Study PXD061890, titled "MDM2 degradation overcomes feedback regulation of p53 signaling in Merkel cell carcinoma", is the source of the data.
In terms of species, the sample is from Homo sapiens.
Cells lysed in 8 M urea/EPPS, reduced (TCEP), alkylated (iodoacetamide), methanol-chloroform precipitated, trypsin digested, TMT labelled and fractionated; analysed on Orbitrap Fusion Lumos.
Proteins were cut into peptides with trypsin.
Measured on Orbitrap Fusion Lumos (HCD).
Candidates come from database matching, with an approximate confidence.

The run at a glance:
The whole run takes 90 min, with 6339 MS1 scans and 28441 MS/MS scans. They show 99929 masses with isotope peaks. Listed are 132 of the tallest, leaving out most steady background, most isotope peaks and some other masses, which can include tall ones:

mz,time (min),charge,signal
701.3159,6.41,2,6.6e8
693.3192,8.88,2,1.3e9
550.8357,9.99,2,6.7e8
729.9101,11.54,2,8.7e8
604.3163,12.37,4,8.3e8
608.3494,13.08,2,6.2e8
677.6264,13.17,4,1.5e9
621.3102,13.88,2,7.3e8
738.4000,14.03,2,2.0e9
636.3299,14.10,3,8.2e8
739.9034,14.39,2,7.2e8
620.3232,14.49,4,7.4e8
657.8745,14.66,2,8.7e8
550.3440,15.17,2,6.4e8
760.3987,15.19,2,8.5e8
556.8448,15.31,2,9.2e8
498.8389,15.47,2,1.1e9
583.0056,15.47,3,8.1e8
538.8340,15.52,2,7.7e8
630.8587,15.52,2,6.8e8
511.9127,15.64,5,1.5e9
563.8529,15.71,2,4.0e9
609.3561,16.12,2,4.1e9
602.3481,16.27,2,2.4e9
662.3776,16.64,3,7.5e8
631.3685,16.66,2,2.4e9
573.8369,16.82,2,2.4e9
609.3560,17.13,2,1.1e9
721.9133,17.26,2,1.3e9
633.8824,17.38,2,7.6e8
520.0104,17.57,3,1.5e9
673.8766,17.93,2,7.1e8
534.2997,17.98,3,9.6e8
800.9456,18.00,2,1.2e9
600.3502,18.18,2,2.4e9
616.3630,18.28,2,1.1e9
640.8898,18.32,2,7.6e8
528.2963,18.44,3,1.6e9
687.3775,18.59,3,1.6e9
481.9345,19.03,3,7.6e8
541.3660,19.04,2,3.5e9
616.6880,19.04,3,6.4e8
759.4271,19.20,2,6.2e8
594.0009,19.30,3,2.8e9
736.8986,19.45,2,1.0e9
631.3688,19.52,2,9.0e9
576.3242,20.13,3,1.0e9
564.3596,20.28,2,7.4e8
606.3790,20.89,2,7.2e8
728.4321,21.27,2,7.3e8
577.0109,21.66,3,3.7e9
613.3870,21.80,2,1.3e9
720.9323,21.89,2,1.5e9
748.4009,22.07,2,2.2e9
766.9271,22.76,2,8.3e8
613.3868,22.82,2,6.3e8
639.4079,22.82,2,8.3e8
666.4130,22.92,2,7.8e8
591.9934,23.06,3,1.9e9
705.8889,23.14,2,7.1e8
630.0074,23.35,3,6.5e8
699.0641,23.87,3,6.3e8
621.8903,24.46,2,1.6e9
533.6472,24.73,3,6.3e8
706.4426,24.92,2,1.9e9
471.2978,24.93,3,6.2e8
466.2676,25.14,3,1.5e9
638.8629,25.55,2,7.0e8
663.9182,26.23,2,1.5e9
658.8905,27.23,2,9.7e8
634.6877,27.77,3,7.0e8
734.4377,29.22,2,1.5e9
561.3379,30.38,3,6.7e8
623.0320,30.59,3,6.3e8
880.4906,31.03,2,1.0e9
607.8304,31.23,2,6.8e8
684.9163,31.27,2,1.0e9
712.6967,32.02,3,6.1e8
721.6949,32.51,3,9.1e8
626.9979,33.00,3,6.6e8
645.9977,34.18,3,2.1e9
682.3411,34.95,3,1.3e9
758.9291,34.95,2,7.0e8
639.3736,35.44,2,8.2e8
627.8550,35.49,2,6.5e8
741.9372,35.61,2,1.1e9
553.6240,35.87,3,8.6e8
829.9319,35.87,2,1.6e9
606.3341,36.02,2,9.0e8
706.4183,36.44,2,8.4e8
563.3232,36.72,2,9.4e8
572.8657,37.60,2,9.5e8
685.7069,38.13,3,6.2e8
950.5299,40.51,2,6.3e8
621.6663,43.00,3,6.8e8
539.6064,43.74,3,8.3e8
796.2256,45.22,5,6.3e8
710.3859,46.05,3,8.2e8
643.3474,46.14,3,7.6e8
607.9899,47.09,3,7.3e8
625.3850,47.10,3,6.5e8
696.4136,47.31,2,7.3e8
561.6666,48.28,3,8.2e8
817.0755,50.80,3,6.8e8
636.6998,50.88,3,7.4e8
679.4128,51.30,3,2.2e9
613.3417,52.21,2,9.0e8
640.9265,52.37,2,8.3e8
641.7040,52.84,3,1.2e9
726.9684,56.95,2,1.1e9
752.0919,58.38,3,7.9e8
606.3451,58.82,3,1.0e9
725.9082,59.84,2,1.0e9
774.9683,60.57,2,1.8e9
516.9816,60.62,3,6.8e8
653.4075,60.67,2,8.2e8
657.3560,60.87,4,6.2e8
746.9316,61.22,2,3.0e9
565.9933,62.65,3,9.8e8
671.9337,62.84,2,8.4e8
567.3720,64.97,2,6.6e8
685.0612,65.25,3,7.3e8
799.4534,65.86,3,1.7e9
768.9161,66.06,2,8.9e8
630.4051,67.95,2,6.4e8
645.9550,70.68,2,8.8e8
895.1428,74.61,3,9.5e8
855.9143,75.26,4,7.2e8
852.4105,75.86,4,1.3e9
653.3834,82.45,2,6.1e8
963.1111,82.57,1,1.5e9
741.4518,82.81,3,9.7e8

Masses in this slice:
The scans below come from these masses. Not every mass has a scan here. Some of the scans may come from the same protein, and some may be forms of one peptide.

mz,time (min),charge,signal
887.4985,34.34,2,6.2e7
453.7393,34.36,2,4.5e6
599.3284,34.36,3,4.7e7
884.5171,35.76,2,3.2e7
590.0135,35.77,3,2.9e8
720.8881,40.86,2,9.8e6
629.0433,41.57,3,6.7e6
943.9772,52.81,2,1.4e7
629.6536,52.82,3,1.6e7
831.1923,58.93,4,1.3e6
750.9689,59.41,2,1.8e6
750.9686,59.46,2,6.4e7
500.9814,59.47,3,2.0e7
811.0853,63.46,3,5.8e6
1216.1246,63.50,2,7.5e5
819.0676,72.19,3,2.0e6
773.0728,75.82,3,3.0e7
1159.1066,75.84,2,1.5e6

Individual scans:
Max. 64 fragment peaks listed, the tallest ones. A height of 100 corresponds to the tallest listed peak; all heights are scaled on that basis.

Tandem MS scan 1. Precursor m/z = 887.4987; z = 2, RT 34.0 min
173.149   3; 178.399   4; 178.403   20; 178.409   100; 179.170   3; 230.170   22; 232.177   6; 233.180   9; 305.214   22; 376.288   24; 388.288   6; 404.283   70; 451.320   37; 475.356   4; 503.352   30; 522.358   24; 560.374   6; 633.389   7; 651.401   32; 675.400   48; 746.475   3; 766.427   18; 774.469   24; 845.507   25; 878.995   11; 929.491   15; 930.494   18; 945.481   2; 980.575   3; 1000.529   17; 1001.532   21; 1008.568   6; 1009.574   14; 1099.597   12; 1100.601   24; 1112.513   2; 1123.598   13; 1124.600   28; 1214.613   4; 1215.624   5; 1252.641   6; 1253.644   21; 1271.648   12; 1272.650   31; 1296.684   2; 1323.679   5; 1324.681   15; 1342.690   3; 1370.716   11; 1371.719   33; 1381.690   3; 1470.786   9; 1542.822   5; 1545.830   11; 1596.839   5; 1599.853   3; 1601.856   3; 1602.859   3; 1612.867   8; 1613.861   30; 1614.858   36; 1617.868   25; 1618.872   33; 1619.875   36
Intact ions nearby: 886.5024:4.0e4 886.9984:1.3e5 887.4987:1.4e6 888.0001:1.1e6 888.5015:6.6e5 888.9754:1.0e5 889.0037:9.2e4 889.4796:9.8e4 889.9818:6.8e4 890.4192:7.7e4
Interpreted peaks: tag ion 305.21; a1 376.29; b1 404.28; y1 451.32; a2 475.36; b2 503.35; y2 522.36; b3 560.37; y3-18 633.39; y3 651.40; b4 675.40; a5 746.48; y4 766.43; b5 774.47; b6 845.51; y5 929.49; y5+i 930.49; a7 980.58; y6 1000.53; b7 1008.57; y7 1099.60; b8 1123.60; y8 1214.61; y8+i 1215.62; b9 1252.64; y9-18 1253.64; y9 1271.65; b10 1323.68; y10 1370.72
Rank 1: (+304.21)-VVGDVAYDEAK(+304.21)
Match confidence: 0.99
Source protein: C-1-tetrahydrofolate synthase, cytoplasmic (MTHFD1, P11586)

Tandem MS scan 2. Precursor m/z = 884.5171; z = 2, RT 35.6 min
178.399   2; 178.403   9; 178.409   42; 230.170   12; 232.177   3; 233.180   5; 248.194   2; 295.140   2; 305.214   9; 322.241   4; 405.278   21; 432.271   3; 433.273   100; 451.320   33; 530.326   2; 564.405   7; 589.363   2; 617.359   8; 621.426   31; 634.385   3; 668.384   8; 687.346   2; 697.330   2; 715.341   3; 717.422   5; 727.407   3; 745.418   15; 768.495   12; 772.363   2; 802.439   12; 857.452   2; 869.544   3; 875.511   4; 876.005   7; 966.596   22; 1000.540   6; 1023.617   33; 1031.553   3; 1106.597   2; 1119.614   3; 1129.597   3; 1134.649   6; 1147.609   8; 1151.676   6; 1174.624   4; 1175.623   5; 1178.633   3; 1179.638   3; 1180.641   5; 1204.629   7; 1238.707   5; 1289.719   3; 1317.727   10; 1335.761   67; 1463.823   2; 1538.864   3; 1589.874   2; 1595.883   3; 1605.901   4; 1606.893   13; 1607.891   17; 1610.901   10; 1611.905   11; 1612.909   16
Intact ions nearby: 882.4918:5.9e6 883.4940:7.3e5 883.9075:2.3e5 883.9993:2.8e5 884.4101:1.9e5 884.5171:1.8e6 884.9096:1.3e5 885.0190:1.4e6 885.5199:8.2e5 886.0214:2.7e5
Interpreted peaks: tag ion 305.21; a1 405.28; b1 433.27; y1 451.32; b2 530.33; y2 564.41; a3 589.36; b3 617.36; y3 621.43; y10^2 668.38; a4 717.42; b4-18 727.41; b4 745.42; y4 768.50; b5 802.44; y5 869.54; precursor-18^2 875.51; precursor-17^2 876.01; y6 966.60; b7 1000.54; y7 1023.62; a8 1119.61; b8-18 1129.60; y8-17 1134.65; b8 1147.61; y8 1151.68; b9 1204.63; y9 1238.71; y10 1335.76
Rank 1: (+304.21)-QPSQGPTFGIK(+304.21)
Match confidence: 0.99
Source protein: C-1-tetrahydrofolate synthase, cytoplasmic (MTHFD1, P11586)

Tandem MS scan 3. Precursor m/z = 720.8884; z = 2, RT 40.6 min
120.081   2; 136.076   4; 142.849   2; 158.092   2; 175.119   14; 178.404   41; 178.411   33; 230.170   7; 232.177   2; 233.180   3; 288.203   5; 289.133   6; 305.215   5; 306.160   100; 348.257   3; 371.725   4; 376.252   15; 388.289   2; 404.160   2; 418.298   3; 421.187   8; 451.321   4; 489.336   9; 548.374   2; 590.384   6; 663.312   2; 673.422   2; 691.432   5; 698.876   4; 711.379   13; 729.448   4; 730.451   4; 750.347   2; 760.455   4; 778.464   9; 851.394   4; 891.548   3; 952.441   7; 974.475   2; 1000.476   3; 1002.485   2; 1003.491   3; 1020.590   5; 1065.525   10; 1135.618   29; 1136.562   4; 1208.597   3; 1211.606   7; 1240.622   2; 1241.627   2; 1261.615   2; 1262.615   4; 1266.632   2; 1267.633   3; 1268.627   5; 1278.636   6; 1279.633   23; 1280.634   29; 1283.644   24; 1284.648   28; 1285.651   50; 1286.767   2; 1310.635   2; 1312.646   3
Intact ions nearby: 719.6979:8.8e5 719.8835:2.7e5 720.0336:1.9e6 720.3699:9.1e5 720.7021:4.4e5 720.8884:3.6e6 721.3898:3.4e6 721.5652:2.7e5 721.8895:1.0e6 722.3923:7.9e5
Interpreted peaks: y1-17 158.09; y1 175.12; y2-17 289.13; tag ion 305.22; y2 306.16; a1 348.26; b1 376.25; y3-17 404.16; y3 421.19; b2 489.34; b3 590.38; y5 663.31; b4-18 673.42; b4 691.43; y6 750.35; b5-18 760.46; b5 778.46; y7 851.39; b6 891.55; y8 952.44; b7 1020.59; y9 1065.53; b8 1135.62
Rank 1: (+304.21)-ALTTSLEDMR
Match confidence: 0.99
Source protein: C-1-tetrahydrofolate synthase, cytoplasmic (MTHFD1, P11586)

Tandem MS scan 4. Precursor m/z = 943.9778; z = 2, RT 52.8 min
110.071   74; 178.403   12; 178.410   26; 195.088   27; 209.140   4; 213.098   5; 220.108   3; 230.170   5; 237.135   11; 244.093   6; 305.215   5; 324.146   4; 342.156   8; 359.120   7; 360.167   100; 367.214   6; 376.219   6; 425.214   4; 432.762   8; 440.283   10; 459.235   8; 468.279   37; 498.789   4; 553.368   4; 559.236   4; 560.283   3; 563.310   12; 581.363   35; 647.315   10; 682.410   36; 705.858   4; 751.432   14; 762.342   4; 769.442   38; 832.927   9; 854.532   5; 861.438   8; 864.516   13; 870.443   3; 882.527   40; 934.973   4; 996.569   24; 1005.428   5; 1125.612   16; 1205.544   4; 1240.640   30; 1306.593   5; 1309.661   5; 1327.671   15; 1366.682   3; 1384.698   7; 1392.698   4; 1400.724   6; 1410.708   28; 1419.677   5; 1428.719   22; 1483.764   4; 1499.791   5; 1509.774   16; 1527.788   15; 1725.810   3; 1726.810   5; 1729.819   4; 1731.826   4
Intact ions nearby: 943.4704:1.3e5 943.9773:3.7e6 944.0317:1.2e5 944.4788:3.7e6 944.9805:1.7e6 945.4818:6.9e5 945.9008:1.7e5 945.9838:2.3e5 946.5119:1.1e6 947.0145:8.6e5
Interpreted peaks: immonium H 110.07; internal-HG 195.09; internal-VH-28 209.14; internal-VH 237.14; internal-NE 244.09; tag ion 305.22; y3-18 342.16; internal-NED 359.12; y3 360.17; internal-STVH 425.21; a1 440.28; y4 459.24; b1 468.28; a2 553.37; y5 560.28; b2 581.36; y6 647.32; b3 682.41; b4-18 751.43; y7 762.34; b4 769.44; b12^2 832.93; a5 854.53; b13^2 861.44; b5-18 864.52; b5 882.53; precursor-18^2 934.97; b6 996.57; y9 1005.43; b7 1125.61; y11 1205.54; b8 1240.64; y12 1306.59; b9-18 1309.66; b9 1327.67; a10 1400.72; b10-18 1410.71; y13 1419.68; b10 1428.72; a11 1499.79; b11-18 1509.77; b11 1527.79
Rank 1: (+304.21)-YITSLNEDSTVHGF
Match confidence: 0.99
Source protein: C-1-tetrahydrofolate synthase, cytoplasmic (MTHFD1, P11586)

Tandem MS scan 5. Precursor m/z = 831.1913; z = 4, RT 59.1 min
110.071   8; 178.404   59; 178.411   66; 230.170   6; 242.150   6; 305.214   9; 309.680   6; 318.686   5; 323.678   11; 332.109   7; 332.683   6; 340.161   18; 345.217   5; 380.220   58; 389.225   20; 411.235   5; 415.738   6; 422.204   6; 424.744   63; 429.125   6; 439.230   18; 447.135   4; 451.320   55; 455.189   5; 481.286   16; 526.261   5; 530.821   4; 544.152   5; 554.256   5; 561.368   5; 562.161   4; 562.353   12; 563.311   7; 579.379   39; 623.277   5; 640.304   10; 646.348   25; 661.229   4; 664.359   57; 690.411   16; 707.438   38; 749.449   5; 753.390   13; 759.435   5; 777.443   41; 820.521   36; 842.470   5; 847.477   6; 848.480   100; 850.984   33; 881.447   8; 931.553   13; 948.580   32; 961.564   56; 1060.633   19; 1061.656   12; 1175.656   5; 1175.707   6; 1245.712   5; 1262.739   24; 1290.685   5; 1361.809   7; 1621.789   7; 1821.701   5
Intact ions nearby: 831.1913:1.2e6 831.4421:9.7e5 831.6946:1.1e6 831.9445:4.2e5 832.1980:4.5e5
Interpreted peaks: internal-IQ 242.15; tag ion 305.21; internal-DSE 332.11; internal-PGAN 340.16; internal-PGANV 439.23; internal-DDSE 447.14; y1 451.32; internal-PGANVS 526.26; y2-18 561.37; y2-17 562.35; b3 563.31; y2 579.38; b4-18 646.35; b4 664.36; y3-17 690.41; y3 707.44; a5 749.45; b5-18 759.44; b5 777.44; y4 820.52; y13-17^2 842.47; b6 848.48; y13^2 850.98; y5-17 931.55; y5 948.58; b7 961.56; b8 1060.63; y6 1061.66; b9 1175.66; y7 1175.71; y8-17 1245.71; y8 1262.74; b10 1290.69; y9 1361.81; b13 1621.79
Rank 1: (+304.21)-SNGTIALVDDSEDPGANVSNIQLQQK(+304.21)
Match confidence: 0.99
Source protein: Coiled-coil domain-containing protein 91 (CCDC91, Q7Z6B0)

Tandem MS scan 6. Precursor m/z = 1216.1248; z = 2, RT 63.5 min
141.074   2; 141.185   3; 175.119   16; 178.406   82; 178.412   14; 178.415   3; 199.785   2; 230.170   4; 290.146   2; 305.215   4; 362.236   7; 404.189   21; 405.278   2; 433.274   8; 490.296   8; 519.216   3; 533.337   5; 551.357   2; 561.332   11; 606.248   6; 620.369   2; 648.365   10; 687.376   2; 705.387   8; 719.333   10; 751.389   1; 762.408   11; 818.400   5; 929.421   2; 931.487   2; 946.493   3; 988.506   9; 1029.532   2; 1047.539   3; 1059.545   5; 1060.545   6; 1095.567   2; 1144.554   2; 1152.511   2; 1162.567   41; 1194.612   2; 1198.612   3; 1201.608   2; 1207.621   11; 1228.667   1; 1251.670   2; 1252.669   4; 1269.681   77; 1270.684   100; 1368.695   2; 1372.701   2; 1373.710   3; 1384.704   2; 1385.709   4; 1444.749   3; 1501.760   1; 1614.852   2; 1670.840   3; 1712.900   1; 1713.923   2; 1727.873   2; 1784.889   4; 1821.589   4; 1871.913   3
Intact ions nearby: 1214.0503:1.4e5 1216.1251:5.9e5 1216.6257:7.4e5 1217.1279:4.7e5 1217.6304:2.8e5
Interpreted peaks: y1 175.12; y2 290.15; tag ion 305.22; b1 362.24; y3 404.19; a2 405.28; b2 433.27; b3 490.30; y4 519.22; a4 533.34; internal-PLAGLV 551.36; b4 561.33; y5 606.25; a5 620.37; b5 648.37; b6-18 687.38; b6 705.39; y6 719.33; b7 762.41; y7 818.40; y8 931.49; b9 946.49; y9 988.51; b10-18 1029.53; b10 1047.54; y10 1059.55; y10+i 1060.55; b11-18 1144.55; b11 1162.57; precursor-17^2 1207.62; y12-18 1251.67; y12 1269.68; y12+i 1270.68; b13 1372.70; b13+i 1373.71; y13 1384.70
Rank 1: (+304.21)-GAGASGGPSTDPLAGLVLSDNDR
Match confidence: 0.99
Source protein: Mitogen-activated protein kinase 7 (MAPK7, Q13164)

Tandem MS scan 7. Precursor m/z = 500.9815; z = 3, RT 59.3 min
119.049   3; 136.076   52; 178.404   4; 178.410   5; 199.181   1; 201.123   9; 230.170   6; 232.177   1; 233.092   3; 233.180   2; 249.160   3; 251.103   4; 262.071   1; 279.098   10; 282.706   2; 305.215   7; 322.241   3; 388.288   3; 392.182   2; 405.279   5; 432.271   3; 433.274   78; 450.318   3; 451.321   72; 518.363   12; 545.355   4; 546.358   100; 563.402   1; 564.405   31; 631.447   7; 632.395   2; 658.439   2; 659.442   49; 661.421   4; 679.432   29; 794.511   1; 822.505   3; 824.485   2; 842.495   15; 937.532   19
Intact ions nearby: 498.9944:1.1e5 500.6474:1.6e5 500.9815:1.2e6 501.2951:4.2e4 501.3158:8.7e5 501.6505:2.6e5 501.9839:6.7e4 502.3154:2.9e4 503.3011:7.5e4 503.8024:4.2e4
Interpreted peaks: immonium Y 136.08; internal-YD-28 251.10; internal-YD 279.10; y2^2 282.71; tag ion 305.22; internal-LYD 392.18; a1 405.28; b1 433.27; y1 451.32; a2 518.36; b2 546.36; y2 564.41; a3 631.45; b3 659.44; y3-18 661.42; y3 679.43; a4 794.51; b4 822.51; y4-18 824.49; y4 842.50; b5 937.53
Rank 1: (+304.21)-QLLYDLK(+304.21)
Match confidence: 0.99
Source protein: C-1-tetrahydrofolate synthase, cytoplasmic (MTHFD1, P11586)

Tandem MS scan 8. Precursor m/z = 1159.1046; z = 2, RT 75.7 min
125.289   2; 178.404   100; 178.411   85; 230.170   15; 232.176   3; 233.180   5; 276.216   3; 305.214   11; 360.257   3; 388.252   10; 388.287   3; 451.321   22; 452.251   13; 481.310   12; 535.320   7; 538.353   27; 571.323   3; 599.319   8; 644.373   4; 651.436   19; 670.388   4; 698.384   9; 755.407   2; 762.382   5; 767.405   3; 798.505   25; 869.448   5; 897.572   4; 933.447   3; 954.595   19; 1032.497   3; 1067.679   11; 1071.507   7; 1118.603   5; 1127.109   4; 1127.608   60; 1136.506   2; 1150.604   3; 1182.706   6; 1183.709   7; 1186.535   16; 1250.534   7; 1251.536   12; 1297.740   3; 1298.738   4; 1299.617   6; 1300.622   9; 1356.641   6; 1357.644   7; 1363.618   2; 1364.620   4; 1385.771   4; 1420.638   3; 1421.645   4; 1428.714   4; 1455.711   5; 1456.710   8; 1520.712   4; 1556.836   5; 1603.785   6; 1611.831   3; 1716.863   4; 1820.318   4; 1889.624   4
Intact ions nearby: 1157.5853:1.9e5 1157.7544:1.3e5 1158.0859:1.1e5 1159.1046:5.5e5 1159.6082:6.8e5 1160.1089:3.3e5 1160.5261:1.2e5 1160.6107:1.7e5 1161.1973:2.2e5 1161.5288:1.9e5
Interpreted peaks: tag ion 305.21; y1 451.32; b1 452.25; b2-64 535.32; y2 538.35; a2 571.32; b2 599.32; y3 651.44; b3-64 698.38; b4-64 755.41; b3 762.38; y4 798.51; b5-64 869.45; y5 897.57; b5 933.45; y6 954.60; y7 1067.68; b7-64 1071.51; precursor-64^2 1127.11; y8 1182.71; y8+i 1183.71; b8-64 1186.54; b8 1250.53; y9 1297.74; y9+i 1298.74; b9-64 1299.62; b9-64+i 1300.62; b10-64 1356.64; b10-64+i 1357.64; b9 1363.62; b10 1420.64; b10+i 1421.65; b11-64 1455.71; b11-64+i 1456.71
Rank 1: (+304.21)-M(+15.99)FYGNSDDIGVFLSK(+304.21)
Match confidence: 0.99
Source protein: Recombining binding protein suppressor of hairless (RBPJ, Q06330)

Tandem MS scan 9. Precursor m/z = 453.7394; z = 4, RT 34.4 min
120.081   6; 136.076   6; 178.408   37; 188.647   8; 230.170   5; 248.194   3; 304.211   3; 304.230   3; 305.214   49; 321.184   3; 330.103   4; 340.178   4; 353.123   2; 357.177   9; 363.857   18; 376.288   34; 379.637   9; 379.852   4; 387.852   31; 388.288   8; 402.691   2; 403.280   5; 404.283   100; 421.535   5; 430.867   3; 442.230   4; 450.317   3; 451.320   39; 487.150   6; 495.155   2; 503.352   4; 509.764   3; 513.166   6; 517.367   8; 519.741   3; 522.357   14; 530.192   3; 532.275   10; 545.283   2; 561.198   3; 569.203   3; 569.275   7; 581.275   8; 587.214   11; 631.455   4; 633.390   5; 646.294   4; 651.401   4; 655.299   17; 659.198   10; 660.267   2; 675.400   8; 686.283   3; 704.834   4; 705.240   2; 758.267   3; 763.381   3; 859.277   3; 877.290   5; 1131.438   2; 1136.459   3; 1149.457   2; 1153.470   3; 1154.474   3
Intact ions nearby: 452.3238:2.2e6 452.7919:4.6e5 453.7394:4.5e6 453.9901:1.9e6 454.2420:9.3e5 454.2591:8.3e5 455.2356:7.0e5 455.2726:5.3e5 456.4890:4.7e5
Compared with scan 1, this peptide measures about 37.95 Da heavier. The peaks in common include that scan's b1, b2, b4, y1, y2 and y3.
Interpreted peaks: immonium Y 136.08; tag ion 305.21; a1 376.29; y4^2 402.69; b1 404.28; y1 451.32; internal-VAYD(+37.95) 487.15; b2 503.35; y6^2 519.74; y2 522.36; y7^2 569.28; y3-18 633.39; y9-18^2 646.29; y3 651.40; y9^2 655.30; b4 675.40; y10^2 704.83
Rank 1: (+304.21)-VVGDVAYDEAK(+304.21) with a calcium ion in place of two protons (+37.947 Da); the site is not settled
Match confidence: 0.90
Source protein: C-1-tetrahydrofolate synthase, cytoplasmic (MTHFD1, P11586)

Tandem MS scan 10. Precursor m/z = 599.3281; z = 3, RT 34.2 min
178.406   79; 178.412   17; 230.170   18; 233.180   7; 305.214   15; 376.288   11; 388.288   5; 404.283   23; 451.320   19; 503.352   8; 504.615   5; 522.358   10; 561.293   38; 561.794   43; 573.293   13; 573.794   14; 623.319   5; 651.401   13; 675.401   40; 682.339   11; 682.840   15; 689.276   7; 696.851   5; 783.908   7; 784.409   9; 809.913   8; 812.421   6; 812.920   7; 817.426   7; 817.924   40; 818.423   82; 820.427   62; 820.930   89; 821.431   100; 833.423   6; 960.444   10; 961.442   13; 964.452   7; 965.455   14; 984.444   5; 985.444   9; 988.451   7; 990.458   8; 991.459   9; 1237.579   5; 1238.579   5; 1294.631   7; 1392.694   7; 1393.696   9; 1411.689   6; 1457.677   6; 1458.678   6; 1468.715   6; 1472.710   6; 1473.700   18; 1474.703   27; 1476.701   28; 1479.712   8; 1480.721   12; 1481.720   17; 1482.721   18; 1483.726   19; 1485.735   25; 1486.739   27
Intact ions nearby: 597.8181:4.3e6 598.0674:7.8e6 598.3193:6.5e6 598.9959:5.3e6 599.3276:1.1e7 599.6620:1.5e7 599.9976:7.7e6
Interpreted peaks: tag ion 305.21; a1 376.29; b1 404.28; y1 451.32; b2 503.35; y2 522.36; y7^2 561.29; y7^2+i 561.79; y3 651.40; b4 675.40; y10^2 696.85; y10 1392.69; y10+i 1393.70
Rank 1: (+304.21)-VVGDVAYDEAK(+304.21) plus a sodium ion in place of a proton (+21.982 Da), site not determined
Match confidence: 0.40
Other possibilities: another sequence or form, 0.60
Source protein: C-1-tetrahydrofolate synthase, cytoplasmic (MTHFD1, P11586), if the peptide is right

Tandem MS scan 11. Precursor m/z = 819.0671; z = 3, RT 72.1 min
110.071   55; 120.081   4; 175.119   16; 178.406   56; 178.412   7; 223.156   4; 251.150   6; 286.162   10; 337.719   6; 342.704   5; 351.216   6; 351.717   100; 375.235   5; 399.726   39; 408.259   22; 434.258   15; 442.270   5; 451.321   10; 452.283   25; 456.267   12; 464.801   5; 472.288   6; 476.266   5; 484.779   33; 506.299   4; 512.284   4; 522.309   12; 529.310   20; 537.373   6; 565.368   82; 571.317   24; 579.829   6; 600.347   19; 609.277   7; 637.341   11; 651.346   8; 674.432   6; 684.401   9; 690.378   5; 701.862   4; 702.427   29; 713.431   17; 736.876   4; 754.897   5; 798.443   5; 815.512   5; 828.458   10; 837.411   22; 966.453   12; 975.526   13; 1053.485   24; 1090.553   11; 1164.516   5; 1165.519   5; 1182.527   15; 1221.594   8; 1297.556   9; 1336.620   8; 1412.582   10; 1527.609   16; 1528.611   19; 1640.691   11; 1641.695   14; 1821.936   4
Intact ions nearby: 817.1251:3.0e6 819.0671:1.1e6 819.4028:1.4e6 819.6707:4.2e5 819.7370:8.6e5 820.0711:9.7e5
Interpreted peaks: immonium H 110.07; immonium F 120.08; y1 175.12; internal-IH-28 223.16; internal-IH 251.15; b3^2 351.72; y3 375.24; b4^2 408.26; b1 452.28; b5^2 464.80; y4 522.31; a2 537.37; b2 565.37; b7^2 579.83; b8^2 637.34; y5 651.35; a3 674.43; b9^2 701.86; b3 702.43; b4 815.51; y7 837.41; y8 966.45; y9 1053.49; y10-18 1164.52; y10-18+i 1165.52; y10 1182.53; y11 1297.56; y12 1412.58; y13 1527.61; y13+i 1528.61; y14 1640.69; y14+i 1641.70
Rank 1: (+304.21)-FIHLLDDDESEGEEFTVR
Match confidence: 0.99
Source protein: Recombining binding protein suppressor of hairless (RBPJ, Q06330)

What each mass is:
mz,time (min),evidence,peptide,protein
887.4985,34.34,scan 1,(+304.21)-VVGDVAYDEAK(+304.21),MTHFD1
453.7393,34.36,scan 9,(+304.21)-VVGDVAYDEAK(+304.21) with a calcium ion in place of two protons (+37.947 Da) (unlocalised),MTHFD1
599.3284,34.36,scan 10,"(+304.21)-VVGDVAYDEAK(+304.21) and a sodium ion in place of a proton (+21.982 Da), position not fixed by the fragments (only a guess)","MTHFD1, if the peptide is right"
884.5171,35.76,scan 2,(+304.21)-QPSQGPTFGIK(+304.21),MTHFD1
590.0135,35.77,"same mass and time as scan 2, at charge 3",(+304.21)-QPSQGPTFGIK(+304.21),MTHFD1
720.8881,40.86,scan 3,(+304.21)-ALTTSLEDMR,MTHFD1
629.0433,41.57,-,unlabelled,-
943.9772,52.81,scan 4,(+304.21)-YITSLNEDSTVHGF,MTHFD1
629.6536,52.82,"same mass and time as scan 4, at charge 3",(+304.21)-YITSLNEDSTVHGF,MTHFD1
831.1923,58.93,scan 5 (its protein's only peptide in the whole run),(+304.21)-SNGTIALVDDSEDPGANVSNIQLQQK(+304.21),CCDC91 (rests on one peptide)
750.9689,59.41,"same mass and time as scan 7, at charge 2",(+304.21)-QLLYDLK(+304.21),MTHFD1
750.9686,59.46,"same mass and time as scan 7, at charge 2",(+304.21)-QLLYDLK(+304.21),MTHFD1
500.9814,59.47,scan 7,(+304.21)-QLLYDLK(+304.21),MTHFD1
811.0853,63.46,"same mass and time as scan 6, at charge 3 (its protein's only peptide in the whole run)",(+304.21)-GAGASGGPSTDPLAGLVLSDNDR,MAPK7 (rests on one peptide)
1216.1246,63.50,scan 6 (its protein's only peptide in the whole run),(+304.21)-GAGASGGPSTDPLAGLVLSDNDR,MAPK7 (rests on one peptide)
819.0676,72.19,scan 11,(+304.21)-FIHLLDDDESEGEEFTVR,RBPJ
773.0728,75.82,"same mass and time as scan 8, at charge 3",(+304.21)-M(+15.99)FYGNSDDIGVFLSK(+304.21),RBPJ
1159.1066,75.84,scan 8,(+304.21)-M(+15.99)FYGNSDDIGVFLSK(+304.21),RBPJ

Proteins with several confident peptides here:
- Scans 1, 2, 3, 4, 7 and 9: 5 peptides of C-1-tetrahydrofolate synthase, cytoplasmic (MTHFD1, P11586). These scans cover residues 84-97, 252-262, 411-421, 574-583 and 813-819 of its 935 residues. Scan 10 may belong here too.
- Scans 8 and 11: 2 peptides of Recombining binding protein suppressor of hairless (RBPJ, Q06330). These scans cover residues 145-159 and 221-238 of its 500 residues.